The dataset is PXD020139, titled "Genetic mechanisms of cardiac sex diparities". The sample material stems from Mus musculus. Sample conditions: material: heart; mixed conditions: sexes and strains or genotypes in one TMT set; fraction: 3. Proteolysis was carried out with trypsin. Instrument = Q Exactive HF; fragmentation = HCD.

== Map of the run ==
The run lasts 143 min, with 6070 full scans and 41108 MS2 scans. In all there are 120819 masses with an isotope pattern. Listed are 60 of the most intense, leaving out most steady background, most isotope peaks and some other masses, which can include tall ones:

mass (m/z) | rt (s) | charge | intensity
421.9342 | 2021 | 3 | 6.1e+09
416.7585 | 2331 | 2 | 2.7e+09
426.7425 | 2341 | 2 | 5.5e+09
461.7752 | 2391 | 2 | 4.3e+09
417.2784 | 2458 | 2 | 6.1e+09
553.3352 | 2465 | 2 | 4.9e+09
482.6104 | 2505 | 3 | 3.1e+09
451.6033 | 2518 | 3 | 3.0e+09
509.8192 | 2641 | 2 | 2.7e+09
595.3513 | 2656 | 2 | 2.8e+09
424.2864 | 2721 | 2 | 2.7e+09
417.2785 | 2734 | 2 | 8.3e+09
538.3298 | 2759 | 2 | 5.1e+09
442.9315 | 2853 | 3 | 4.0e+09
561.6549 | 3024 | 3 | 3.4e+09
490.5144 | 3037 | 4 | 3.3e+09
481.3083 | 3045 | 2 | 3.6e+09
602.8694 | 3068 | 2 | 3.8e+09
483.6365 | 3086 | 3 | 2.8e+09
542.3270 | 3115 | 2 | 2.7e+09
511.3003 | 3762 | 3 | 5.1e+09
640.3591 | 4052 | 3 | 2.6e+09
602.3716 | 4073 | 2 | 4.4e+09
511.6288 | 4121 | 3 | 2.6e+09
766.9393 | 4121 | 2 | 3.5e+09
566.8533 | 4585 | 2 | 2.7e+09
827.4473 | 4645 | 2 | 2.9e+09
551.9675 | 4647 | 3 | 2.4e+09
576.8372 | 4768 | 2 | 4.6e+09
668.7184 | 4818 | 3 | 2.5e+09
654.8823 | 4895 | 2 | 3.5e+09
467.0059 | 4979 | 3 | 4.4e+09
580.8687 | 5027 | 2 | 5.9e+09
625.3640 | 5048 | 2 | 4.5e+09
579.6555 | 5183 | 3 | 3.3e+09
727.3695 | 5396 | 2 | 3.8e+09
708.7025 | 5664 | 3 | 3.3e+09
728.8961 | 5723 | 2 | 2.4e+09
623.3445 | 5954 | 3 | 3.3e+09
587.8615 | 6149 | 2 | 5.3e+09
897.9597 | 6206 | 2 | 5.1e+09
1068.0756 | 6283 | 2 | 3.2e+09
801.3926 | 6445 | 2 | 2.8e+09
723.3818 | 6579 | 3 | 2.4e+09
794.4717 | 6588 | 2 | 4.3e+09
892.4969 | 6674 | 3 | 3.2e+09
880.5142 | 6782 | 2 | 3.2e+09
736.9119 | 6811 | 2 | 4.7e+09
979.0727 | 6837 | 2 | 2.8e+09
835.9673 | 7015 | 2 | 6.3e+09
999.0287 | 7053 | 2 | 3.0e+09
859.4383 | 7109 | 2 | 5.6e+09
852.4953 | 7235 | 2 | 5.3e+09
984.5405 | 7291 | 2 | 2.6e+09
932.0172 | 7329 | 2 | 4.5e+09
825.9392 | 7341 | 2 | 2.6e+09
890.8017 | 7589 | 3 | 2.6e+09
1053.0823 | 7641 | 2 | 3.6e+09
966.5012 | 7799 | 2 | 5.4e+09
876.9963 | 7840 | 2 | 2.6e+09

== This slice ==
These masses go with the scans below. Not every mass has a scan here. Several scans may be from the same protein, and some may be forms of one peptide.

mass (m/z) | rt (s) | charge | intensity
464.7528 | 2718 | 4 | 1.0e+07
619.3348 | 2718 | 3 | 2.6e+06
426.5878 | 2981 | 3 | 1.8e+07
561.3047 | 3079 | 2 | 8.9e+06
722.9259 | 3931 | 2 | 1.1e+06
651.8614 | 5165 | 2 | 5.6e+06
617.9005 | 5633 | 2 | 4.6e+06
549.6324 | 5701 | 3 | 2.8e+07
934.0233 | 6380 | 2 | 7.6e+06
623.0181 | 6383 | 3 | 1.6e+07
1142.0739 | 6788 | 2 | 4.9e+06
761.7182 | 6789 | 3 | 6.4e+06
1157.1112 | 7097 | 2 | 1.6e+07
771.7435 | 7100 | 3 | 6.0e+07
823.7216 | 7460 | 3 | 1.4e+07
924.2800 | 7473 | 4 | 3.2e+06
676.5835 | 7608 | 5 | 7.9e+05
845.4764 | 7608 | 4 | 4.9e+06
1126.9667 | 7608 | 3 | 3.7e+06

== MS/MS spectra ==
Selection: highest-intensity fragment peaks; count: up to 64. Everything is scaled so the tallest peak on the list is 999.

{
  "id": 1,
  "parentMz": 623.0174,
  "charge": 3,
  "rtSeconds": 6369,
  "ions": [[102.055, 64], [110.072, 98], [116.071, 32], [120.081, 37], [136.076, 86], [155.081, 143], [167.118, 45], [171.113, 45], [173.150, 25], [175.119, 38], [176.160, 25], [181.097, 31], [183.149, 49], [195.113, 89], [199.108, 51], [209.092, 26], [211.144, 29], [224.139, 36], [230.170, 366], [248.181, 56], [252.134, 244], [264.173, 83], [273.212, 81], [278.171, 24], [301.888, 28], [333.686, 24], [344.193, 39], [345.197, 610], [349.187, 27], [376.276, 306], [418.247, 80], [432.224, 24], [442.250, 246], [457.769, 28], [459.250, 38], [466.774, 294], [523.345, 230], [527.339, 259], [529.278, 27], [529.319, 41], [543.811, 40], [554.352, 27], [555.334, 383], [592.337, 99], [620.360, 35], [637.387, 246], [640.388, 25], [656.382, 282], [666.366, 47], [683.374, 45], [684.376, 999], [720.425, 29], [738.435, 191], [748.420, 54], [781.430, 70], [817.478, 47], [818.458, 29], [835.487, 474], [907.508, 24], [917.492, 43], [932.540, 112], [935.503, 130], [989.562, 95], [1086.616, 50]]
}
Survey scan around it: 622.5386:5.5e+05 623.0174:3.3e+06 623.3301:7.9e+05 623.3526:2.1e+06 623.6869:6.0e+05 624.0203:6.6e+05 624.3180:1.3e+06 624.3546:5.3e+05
Assigned peaks: [(102.06, "imm E"), (120.08, "imm F"), (155.08, "internal PG"), (167.12, "internal PP-CO"), (171.11, "internal PT-CO"), (181.10, "internal PT-H2O"), (183.15, "internal PI-CO"), (195.11, "internal PP"), (199.11, "internal PT"), (211.14, "internal PI"), (230.17, "cleaved tag"), (252.13, "internal PPG"), (345.20, "b1"), (349.19, "internal PPGP"), (376.28, "y1"), (418.25, "y5 2+"), (442.25, "b2"), (457.77, "y6-H2O 2+"), (466.77, "y6 2+"), (523.35, "y2"), (527.34, "a3"), (543.81, "y8 2+"), (555.33, "b3"), (592.34, "y9 2+"), (620.36, "y3-NH3"), (637.39, "y3"), (656.38, "a4"), (666.37, "b4-H2O"), (684.38, "b4"), (720.43, "y4-H2O"), (738.44, "y4"), (781.43, "b5"), (817.48, "y5-H2O"), (818.46, "y5-NH3"), (835.49, "y5"), (907.51, "a7"), (917.49, "b7-H2O"), (932.54, "y6"), (935.50, "b7"), (989.56, "y7"), (1086.62, "y8")]
First choice: [TMT6plex]-DPIEPPGPPTNFK[TMT6plex] (confidence 99%)
From: Titin (Ttn, A2ASS6)

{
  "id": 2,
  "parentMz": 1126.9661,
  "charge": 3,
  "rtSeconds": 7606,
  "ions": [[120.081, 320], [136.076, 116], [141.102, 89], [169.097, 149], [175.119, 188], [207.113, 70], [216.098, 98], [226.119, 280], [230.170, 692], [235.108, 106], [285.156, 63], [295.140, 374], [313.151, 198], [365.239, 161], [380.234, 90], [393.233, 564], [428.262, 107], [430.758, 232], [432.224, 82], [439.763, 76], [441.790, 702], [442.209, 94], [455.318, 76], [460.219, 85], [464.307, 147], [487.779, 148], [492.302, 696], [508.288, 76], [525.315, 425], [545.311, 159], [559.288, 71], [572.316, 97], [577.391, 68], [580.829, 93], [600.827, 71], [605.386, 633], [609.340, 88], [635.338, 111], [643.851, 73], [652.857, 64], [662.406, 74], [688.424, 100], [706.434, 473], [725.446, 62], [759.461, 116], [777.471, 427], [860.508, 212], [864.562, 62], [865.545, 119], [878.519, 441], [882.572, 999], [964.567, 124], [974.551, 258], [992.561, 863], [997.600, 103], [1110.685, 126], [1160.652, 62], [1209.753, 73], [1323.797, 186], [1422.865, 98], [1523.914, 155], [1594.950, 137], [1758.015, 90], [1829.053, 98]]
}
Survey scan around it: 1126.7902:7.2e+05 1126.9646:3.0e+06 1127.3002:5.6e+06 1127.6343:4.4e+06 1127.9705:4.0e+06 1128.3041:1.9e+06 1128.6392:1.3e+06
Assigned peaks: [(120.08, "imm F"), (136.08, "imm Y"), (141.10, "internal PA-CO"), (169.10, "internal PA"), (175.12, "y1"), (207.11, "internal SF-CO"), (216.10, "internal TN"), (226.12, "internal PAG"), (230.17, "cleaved tag"), (235.11, "internal SF"), (295.14, "internal TNP-H2O"), (313.15, "internal TNP"), (365.24, "a1"), (393.23, "b1"), (428.26, "y4"), (441.79, "y6 2+"), (455.32, "internal K[TMT6plex]P"), (460.22, "internal PAGSF"), (464.31, "a2"), (492.30, "b2"), (508.29, "y5-NH3"), (525.32, "y5"), (559.29, "internal PAGSFV"), (577.39, "a3"), (605.39, "b3"), (662.41, "y10 2+"), (688.42, "b4-H2O"), (706.43, "b4"), (759.46, "b5-H2O"), (777.47, "b5"), (860.51, "b6-H2O"), (865.55, "y6-NH3"), (878.52, "b6"), (882.57, "y6"), (964.57, "y16 2+"), (974.55, "b7-H2O"), (992.56, "b7"), (997.60, "y7"), (1110.69, "y8"), (1160.65, "b9"), (1209.75, "y9"), (1323.80, "y10"), (1422.87, "y11"), (1523.91, "y12"), (1594.95, "y13"), (1758.02, "y14"), (1829.05, "y15")]
First choice: [TMT6plex]-YVITATNPAGSFVAYATVNVLDK[TMT6plex]PGPVR (confidence 99%)
From: Titin (Ttn, A2ASS6)

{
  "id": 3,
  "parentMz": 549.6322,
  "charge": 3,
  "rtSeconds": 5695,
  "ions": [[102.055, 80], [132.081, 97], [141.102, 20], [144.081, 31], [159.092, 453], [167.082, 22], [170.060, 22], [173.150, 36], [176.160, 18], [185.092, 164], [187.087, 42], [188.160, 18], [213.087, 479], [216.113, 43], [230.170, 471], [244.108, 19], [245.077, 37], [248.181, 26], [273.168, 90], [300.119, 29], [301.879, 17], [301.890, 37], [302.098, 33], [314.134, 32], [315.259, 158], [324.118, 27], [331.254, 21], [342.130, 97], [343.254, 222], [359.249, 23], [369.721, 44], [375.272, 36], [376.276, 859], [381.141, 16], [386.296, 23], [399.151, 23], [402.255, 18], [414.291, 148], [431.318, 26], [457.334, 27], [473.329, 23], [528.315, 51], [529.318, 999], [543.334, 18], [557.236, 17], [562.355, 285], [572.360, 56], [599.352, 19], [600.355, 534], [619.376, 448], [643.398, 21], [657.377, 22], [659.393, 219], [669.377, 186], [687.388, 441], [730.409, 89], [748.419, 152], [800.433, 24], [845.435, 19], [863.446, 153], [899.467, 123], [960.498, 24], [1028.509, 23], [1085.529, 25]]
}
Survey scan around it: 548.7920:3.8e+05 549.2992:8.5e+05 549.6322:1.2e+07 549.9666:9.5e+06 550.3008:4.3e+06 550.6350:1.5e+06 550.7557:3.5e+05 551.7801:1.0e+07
Assigned peaks: [(102.06, "imm E"), (159.09, "imm W"), (167.08, "internal SP-H2O"), (185.09, "internal SP"), (213.09, "internal PD"), (216.11, "internal GW-CO"), (230.17, "cleaved tag"), (244.11, "internal GW"), (245.08, "internal DE"), (273.17, "y2-NH3 2+"), (300.12, "internal SPD"), (302.10, "internal DEG"), (315.26, "a1"), (324.12, "internal PDE-H2O"), (342.13, "internal PDE"), (343.25, "b1"), (359.25, "y1-NH3"), (376.28, "y1"), (386.30, "a2"), (399.15, "internal PDEG"), (414.29, "b2"), (529.32, "b3"), (562.36, "y2"), (572.36, "a4"), (600.36, "b4"), (619.38, "y3"), (659.39, "a5"), (669.38, "b5-H2O"), (687.39, "b5"), (730.41, "y4-H2O"), (748.42, "y4"), (845.44, "y5-H2O"), (863.45, "y5"), (899.47, "b7"), (960.50, "y6"), (1028.51, "b8"), (1085.53, "b9")]
First choice: [TMT6plex]-IADASPDEGWK[TMT6plex] (confidence 99%)
From: Titin (Ttn, A2ASS6)

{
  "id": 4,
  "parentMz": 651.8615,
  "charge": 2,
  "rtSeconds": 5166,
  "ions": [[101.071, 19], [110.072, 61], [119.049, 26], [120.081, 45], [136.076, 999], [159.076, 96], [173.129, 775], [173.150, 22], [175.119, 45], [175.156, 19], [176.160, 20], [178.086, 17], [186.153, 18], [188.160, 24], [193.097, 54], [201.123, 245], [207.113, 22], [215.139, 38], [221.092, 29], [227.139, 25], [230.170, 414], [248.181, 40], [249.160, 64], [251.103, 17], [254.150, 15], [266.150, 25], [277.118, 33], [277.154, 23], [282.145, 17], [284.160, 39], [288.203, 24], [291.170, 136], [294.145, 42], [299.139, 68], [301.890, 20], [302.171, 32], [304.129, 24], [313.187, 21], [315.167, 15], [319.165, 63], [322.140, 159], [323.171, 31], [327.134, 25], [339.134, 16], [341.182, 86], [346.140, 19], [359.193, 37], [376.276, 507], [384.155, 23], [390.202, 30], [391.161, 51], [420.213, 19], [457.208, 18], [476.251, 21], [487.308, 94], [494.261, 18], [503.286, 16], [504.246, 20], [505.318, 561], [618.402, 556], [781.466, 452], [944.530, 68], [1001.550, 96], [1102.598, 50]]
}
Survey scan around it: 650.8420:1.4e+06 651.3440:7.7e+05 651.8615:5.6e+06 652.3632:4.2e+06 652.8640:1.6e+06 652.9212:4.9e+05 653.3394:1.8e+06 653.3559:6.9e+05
Assigned peaks: [(136.08, "imm Y"), (159.08, "internal TG"), (173.13, "a2"), (193.10, "internal GY-CO"), (201.12, "b2"), (215.14, "internal IT"), (221.09, "internal GY"), (230.17, "cleaved tag"), (249.16, "internal YL-CO"), (277.15, "internal YL"), (284.16, "b3-H2O"), (299.14, "internal YY-CO"), (302.17, "b3"), (304.13, "internal TGY-H2O"), (322.14, "internal TGY"), (327.13, "internal YY"), (341.18, "b4-H2O"), (359.19, "b4"), (376.28, "y1"), (384.16, "internal GYY"), (487.31, "y2-H2O"), (504.25, "b5-H2O"), (505.32, "y2"), (618.40, "y3"), (781.47, "y4"), (944.53, "y5"), (1001.55, "y6"), (1102.60, "y7")]
First choice: SITGYYLEK[TMT6plex] (confidence 99%)
From: Titin (Ttn, A2ASS6)

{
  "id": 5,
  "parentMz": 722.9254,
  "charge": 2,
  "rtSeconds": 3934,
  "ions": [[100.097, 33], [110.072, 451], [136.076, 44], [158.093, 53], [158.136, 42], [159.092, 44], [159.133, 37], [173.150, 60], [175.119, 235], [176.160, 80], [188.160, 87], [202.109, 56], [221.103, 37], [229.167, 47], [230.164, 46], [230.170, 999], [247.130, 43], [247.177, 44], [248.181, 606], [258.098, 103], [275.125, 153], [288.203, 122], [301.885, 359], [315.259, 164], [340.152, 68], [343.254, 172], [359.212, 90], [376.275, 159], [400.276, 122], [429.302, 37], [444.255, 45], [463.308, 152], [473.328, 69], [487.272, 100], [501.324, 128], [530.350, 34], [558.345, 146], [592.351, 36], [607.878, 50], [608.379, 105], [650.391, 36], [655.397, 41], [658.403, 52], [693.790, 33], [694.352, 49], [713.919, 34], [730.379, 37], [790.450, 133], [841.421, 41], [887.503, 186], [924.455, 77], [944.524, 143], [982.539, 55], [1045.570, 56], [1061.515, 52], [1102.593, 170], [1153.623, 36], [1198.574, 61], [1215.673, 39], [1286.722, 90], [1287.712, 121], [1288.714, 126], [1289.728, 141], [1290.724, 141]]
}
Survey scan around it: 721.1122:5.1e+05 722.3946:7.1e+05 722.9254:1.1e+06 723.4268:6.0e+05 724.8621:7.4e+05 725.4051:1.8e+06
Assigned peaks: [(230.17, "cleaved tag"), (315.26, "a1"), (343.25, "b1"), (376.28, "y1"), (400.28, "b2"), (444.26, "y6 2+"), (463.31, "y2"), (473.33, "a3"), (501.32, "b3"), (530.35, "a4"), (558.35, "b4"), (592.35, "y3"), (655.40, "b5"), (713.92, "p-H2O 2+"), (790.45, "y5"), (887.50, "y6"), (944.52, "y7"), (982.54, "b8"), (1045.57, "y8"), (1102.59, "y9")]
First choice: [TMT6plex]-IGTGPPTESK[TMT6plex] (confidence 99%)
From: Titin (Ttn, A2ASS6)

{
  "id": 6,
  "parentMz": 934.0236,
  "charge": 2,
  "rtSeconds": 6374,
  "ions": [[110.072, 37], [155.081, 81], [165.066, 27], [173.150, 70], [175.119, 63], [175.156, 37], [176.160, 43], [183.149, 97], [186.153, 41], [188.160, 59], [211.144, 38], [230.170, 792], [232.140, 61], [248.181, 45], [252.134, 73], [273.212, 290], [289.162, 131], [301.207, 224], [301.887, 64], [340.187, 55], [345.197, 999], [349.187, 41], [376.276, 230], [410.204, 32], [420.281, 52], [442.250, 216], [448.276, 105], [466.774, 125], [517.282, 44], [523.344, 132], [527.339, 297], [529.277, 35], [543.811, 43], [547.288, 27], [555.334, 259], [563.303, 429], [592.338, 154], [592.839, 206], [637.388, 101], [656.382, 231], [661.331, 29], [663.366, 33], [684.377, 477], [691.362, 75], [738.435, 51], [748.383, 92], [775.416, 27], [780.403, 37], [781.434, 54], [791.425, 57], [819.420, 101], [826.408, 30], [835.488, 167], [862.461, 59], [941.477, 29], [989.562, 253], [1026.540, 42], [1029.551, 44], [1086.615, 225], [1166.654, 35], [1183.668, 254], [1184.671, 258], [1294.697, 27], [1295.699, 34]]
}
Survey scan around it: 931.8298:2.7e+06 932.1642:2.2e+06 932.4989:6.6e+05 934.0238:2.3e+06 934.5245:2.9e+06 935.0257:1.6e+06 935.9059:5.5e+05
The same neutral mass as scan 1, in a different charge state and at about the same time. The peaks in common include that scan's y3, y4, y5, y6 2+, y7, y8, y8 2+ and y9 2+.
Assigned peaks: [(155.08, "internal PG"), (183.15, "internal PI-CO"), (211.14, "internal PI"), (230.17, "cleaved tag"), (252.13, "internal PPG"), (340.19, "internal PIE"), (345.20, "b1"), (349.19, "internal PPGP"), (376.28, "y1"), (410.20, "internal PPTN"), (442.25, "b2"), (466.77, "y6 2+"), (523.34, "y2"), (527.34, "a3"), (543.81, "y8 2+"), (547.29, "internal PPGPPT"), (555.33, "b3"), (592.34, "y9 2+"), (592.84, "y9 2+ isotope"), (637.39, "y3"), (656.38, "a4"), (684.38, "b4"), (738.44, "y4"), (781.43, "b5"), (835.49, "y5"), (989.56, "y7"), (1086.62, "y8"), (1183.67, "y9"), (1184.67, "y9 isotope"), (1294.70, "y10-H2O"), (1295.70, "y10-H2O isotope")]
First choice: [TMT6plex]-DPIEPPGPPTNFK[TMT6plex] (confidence 99%)
From: Titin (Ttn, A2ASS6)

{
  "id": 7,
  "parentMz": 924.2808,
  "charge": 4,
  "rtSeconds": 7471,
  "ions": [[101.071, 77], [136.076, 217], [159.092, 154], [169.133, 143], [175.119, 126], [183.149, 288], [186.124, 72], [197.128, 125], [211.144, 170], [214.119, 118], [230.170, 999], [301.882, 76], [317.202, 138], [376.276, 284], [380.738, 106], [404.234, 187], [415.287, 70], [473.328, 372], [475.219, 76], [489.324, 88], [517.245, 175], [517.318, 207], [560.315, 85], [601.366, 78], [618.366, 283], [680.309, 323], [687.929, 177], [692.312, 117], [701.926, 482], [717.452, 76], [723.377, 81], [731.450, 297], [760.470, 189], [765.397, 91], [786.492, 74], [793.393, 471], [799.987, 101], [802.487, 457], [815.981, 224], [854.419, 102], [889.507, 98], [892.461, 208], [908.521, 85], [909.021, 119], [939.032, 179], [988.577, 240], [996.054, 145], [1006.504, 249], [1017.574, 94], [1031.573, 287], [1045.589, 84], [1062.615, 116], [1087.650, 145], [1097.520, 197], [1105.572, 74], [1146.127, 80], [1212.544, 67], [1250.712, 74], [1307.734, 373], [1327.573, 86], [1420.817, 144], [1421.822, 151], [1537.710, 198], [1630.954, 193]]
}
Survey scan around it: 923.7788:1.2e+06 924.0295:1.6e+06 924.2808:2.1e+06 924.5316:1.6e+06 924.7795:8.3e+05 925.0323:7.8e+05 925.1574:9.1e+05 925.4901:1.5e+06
Assigned peaks: [(136.08, "imm Y"), (159.09, "imm W"), (169.13, "internal PV-CO"), (183.15, "internal PI-CO"), (197.13, "internal PV"), (211.14, "internal PI"), (230.17, "cleaved tag"), (317.20, "b1"), (376.28, "y1"), (380.74, "y4 2+"), (404.23, "b2"), (415.29, "internal GK[TMT6plex]"), (473.33, "y2"), (475.22, "internal PVYD"), (489.32, "a3"), (517.32, "b3"), (601.37, "internal WGK[TMT6plex]"), (618.37, "b4"), (701.93, "b9 2+"), (717.45, "internal K[TMT6plex]PVY"), (731.45, "b5"), (760.47, "y4"), (799.99, "b11 2+"), (802.49, "b6"), (815.98, "y12 2+"), (889.51, "y5"), (908.52, "y15 2+"), (909.02, "y15 2+ isotope"), (939.03, "b13 2+"), (996.05, "b15 2+"), (1031.57, "b16 2+"), (1045.59, "b8"), (1087.65, "y7"), (1250.71, "y8"), (1307.73, "y9"), (1420.82, "y10"), (1421.82, "y10 isotope"), (1630.95, "y12")]
First choice: [TMT6plex]-SSITLAWGK[TMT6plex]PVYDGGAPIIGYVVEMRPK[TMT6plex] via the M+2 peak (confidence 99%)
From: Titin (Ttn, A2ASS6)

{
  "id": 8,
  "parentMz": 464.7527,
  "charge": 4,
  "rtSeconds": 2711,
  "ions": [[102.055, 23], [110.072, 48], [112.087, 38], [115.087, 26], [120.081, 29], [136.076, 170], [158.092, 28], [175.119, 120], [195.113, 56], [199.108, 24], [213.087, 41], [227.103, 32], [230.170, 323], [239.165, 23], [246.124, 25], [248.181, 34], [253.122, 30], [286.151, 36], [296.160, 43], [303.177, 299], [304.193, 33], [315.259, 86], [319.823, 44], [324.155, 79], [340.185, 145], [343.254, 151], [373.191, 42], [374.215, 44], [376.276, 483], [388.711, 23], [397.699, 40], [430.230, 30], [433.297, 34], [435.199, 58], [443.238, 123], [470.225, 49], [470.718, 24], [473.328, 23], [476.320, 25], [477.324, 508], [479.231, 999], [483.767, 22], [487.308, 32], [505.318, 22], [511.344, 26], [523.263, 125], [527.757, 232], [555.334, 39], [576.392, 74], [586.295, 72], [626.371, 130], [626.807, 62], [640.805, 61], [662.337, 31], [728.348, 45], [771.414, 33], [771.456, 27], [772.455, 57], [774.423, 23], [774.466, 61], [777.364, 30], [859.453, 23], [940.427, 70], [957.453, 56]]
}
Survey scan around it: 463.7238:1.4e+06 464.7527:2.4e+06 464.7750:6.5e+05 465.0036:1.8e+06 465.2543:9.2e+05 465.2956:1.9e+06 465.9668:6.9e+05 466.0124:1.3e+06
Assigned peaks: [(102.06, "imm E"), (112.09, "imm R-NH3"), (136.08, "imm Y"), (195.11, "internal PP"), (199.11, "internal PE-CO"), (213.09, "internal PD"), (227.10, "internal PE"), (230.17, "cleaved tag"), (239.17, "y2 2+"), (319.82, "b8 3+"), (324.16, "internal PPE"), (373.19, "b6 2+"), (376.28, "y1"), (435.20, "b3"), (470.23, "b8-H2O 2+"), (470.72, "b8-NH3 2+"), (477.32, "y2"), (479.23, "b8 2+"), (523.26, "internal PGRPD"), (527.76, "b9 2+"), (576.39, "y3"), (640.81, "b11 2+"), (728.35, "b6-NH3"), (940.43, "b8-NH3"), (957.45, "b8")]
First choice: YDRPGRPDPPEVTK[TMT6plex] (confidence 99%)
From: Titin (Ttn, A2ASS6)

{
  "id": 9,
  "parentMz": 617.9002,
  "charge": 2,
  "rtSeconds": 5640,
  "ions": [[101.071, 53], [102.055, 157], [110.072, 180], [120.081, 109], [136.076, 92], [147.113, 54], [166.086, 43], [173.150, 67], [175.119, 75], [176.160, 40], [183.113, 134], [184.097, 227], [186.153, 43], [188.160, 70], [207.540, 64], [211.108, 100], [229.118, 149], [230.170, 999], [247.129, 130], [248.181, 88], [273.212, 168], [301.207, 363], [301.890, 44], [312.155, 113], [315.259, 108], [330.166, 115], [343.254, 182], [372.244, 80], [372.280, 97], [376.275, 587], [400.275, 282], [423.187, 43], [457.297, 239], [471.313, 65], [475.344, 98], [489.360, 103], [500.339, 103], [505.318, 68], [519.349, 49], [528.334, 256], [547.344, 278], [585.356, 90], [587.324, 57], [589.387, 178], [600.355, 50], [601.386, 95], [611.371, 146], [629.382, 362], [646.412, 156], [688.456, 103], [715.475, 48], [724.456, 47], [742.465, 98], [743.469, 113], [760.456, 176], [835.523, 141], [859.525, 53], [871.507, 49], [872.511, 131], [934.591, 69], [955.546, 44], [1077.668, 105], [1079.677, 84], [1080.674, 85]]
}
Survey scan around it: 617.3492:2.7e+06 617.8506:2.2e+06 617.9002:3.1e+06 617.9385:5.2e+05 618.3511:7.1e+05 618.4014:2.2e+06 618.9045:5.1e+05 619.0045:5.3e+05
Assigned peaks: [(120.08, "imm F"), (230.17, "cleaved tag"), (273.21, "a1"), (301.21, "b1"), (372.28, "a2"), (376.28, "y1"), (400.28, "b2"), (475.34, "y2"), (519.35, "a3"), (547.34, "b3"), (589.39, "y3"), (646.41, "b4"), (688.46, "y4"), (760.46, "b5"), (835.52, "y5"), (859.53, "b6"), (934.59, "y6")]
First choice: [TMT6plex]-AVFVNVK[TMT6plex] (confidence 99%)
From: Titin (Ttn, A2ASS6)

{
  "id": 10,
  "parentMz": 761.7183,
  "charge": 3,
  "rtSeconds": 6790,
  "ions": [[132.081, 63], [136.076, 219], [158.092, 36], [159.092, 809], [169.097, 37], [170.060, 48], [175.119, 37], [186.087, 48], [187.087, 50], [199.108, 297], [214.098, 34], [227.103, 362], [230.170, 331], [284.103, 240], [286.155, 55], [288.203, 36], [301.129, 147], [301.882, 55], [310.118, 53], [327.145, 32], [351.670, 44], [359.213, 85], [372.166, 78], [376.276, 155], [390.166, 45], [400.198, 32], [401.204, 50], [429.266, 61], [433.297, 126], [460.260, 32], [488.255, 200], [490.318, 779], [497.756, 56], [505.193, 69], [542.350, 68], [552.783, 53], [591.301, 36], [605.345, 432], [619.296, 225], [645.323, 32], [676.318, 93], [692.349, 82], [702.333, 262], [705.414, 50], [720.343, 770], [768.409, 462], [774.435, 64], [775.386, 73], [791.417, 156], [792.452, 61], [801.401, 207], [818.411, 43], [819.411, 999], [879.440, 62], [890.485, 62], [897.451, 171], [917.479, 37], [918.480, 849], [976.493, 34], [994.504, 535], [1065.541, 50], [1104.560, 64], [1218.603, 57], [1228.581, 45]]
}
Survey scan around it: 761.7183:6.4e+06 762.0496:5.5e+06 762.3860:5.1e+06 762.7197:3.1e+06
Assigned peaks: [(136.08, "imm Y"), (158.09, "internal NA-CO"), (159.09, "imm W"), (169.10, "internal AP"), (186.09, "internal NA"), (199.11, "internal PE-CO"), (227.10, "internal PE"), (230.17, "cleaved tag"), (286.16, "internal VW"), (301.13, "internal WN"), (359.21, "b1"), (372.17, "internal WNA"), (376.28, "y1"), (390.17, "internal PEY"), (400.20, "internal VWN"), (433.30, "y2"), (460.26, "a2"), (488.26, "b2"), (490.32, "y3"), (497.76, "y7 2+"), (505.19, "internal PEYD"), (591.30, "a3"), (605.35, "y4"), (619.30, "b3"), (692.35, "a4"), (702.33, "b4-H2O"), (720.34, "b4"), (768.41, "y5"), (791.42, "a5"), (801.40, "b5-H2O"), (819.41, "b5"), (879.44, "y6-H2O"), (890.49, "a6"), (897.45, "y6"), (918.48, "b6"), (976.49, "y7-H2O"), (994.50, "y7"), (1065.54, "y8"), (1104.56, "b7"), (1218.60, "b8")]
First choice: [TMT6plex]-EEMTVVWNAPEYDGGK[TMT6plex] (confidence 99%)
From: Titin (Ttn, A2ASS6)

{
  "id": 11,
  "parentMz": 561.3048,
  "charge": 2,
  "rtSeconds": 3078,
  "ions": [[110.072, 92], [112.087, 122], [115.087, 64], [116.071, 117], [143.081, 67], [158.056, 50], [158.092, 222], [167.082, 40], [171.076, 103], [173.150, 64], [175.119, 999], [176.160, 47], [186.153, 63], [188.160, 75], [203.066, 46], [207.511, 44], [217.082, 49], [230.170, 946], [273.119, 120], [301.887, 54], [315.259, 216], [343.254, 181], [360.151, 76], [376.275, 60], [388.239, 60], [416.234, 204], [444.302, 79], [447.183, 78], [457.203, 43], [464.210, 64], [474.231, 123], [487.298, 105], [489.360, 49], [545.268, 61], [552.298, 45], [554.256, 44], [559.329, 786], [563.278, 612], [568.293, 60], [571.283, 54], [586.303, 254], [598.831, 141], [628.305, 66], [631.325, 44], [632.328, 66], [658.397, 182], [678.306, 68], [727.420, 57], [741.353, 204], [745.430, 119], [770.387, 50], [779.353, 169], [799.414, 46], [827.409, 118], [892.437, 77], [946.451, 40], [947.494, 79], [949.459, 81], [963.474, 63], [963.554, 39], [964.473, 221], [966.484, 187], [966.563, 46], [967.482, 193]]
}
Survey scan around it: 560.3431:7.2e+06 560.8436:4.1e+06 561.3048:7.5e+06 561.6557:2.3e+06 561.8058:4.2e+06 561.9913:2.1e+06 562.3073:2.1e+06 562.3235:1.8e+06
Assigned peaks: [(112.09, "imm R-NH3"), (158.09, "y1-NH3"), (175.12, "y1"), (203.07, "internal SD"), (217.08, "internal TD"), (230.17, "cleaved tag"), (273.12, "y2-NH3"), (315.26, "a1"), (343.25, "b1"), (360.15, "y3-NH3"), (444.30, "b2"), (447.18, "y4-NH3"), (464.21, "y4"), (545.27, "y5-H2O"), (552.30, "p-H2O 2+"), (559.33, "b3"), (563.28, "y5"), (658.40, "b4"), (678.31, "y6"), (727.42, "b5-H2O"), (745.43, "b5"), (779.35, "y7"), (947.49, "b7")]
First choice: [TMT6plex]-ITDVSSDR (confidence 99%)
From: Titin (Ttn, A2ASS6)

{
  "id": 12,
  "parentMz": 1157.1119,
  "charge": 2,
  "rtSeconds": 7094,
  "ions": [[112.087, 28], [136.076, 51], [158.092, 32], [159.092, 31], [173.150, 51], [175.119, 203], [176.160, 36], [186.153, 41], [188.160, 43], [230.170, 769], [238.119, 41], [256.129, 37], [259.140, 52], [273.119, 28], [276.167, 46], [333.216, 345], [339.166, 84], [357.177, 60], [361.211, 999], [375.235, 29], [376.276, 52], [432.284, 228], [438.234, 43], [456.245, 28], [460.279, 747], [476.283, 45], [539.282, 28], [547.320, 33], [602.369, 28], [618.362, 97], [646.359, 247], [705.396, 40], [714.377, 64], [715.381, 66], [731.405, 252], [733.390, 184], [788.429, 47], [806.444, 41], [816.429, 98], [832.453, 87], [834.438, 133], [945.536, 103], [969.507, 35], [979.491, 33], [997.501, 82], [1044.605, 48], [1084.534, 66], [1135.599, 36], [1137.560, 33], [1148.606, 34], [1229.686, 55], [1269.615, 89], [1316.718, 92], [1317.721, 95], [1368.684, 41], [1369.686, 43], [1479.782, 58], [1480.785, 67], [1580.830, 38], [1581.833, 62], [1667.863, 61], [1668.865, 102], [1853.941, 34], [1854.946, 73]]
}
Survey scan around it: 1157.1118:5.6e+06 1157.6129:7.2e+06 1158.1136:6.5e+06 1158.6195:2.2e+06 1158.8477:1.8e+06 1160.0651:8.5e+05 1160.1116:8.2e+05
Assigned peaks: [(112.09, "imm R-NH3"), (136.08, "imm Y"), (158.09, "y1-NH3"), (159.09, "imm W"), (175.12, "y1"), (230.17, "cleaved tag"), (238.12, "internal PSA-H2O"), (256.13, "internal PSA"), (259.14, "y2-NH3"), (273.12, "internal SAN"), (276.17, "y2"), (333.22, "a1"), (357.18, "internal TPSA"), (361.21, "b1"), (375.24, "y3"), (432.28, "a2"), (456.25, "internal PSATV"), (460.28, "b2"), (476.28, "y4"), (547.32, "y5"), (618.36, "a3"), (646.36, "b3"), (705.40, "a4"), (714.38, "y7-NH3"), (715.38, "b4-H2O"), (731.41, "y7"), (733.39, "b4"), (806.44, "a5"), (816.43, "b5-H2O"), (832.45, "y8"), (834.44, "b5"), (945.54, "y9"), (969.51, "a6"), (979.49, "b6-H2O"), (997.50, "b6"), (1044.61, "y10"), (1084.53, "b7"), (1137.56, "b8-H2O"), (1148.61, "p-NH3 2+"), (1229.69, "y12"), (1269.62, "b9"), (1316.72, "y13"), (1317.72, "y13 isotope"), (1368.68, "b10"), (1369.69, "b10 isotope"), (1479.78, "y14"), (1480.79, "y14 isotope"), (1580.83, "y15"), (1581.83, "y15 isotope"), (1667.86, "y16"), (1668.87, "y16 isotope"), (1853.94, "y17"), (1854.95, "y17 isotope")]
First choice: [TMT6plex]-MVWSTYSANVLTPSATVTR (confidence 99%)
From: Titin (Ttn, A2ASS6)

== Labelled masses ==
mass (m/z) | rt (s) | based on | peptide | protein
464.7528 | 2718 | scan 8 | YDRPGRPDPPEVTK[TMT6plex] | Ttn
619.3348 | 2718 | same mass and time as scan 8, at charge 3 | YDRPGRPDPPEVTK[TMT6plex] | Ttn
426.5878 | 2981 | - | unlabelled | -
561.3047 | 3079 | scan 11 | [TMT6plex]-ITDVSSDR | Ttn
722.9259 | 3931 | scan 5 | [TMT6plex]-IGTGPPTESK[TMT6plex] | Ttn
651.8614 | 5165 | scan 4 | SITGYYLEK[TMT6plex] | Ttn
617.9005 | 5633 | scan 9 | [TMT6plex]-AVFVNVK[TMT6plex] | Ttn
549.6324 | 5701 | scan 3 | [TMT6plex]-IADASPDEGWK[TMT6plex] | Ttn
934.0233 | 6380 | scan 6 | [TMT6plex]-DPIEPPGPPTNFK[TMT6plex] | Ttn
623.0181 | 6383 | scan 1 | [TMT6plex]-DPIEPPGPPTNFK[TMT6plex] | Ttn
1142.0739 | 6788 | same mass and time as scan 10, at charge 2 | [TMT6plex]-EEMTVVWNAPEYDGGK[TMT6plex] | Ttn
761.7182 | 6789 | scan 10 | [TMT6plex]-EEMTVVWNAPEYDGGK[TMT6plex] | Ttn
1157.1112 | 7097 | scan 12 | [TMT6plex]-MVWSTYSANVLTPSATVTR | Ttn
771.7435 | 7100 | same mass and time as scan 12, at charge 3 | [TMT6plex]-MVWSTYSANVLTPSATVTR | Ttn
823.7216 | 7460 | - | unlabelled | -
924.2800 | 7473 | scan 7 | [TMT6plex]-SSITLAWGK[TMT6plex]PVYDGGAPIIGYVVEMRPK[TMT6plex] via the M+2 peak | Ttn
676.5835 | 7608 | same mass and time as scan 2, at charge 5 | [TMT6plex]-YVITATNPAGSFVAYATVNVLDK[TMT6plex]PGPVR | Ttn
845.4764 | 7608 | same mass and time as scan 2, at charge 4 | [TMT6plex]-YVITATNPAGSFVAYATVNVLDK[TMT6plex]PGPVR | Ttn
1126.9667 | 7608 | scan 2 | [TMT6plex]-YVITATNPAGSFVAYATVNVLDK[TMT6plex]PGPVR | Ttn

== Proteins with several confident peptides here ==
- Scans 1, 2, 3, 4, 5, 6, 7, 8, 9, 10, 11 and 12: 11 peptides of Titin (Ttn, A2ASS6). These scans cover residues 20063-20090, 20094-20101, 20130-20148, 20165-20174, 20182-20195, 20199-20223, 20281-20293, 20300-20338 and 20477-20483 of its 35213 residues.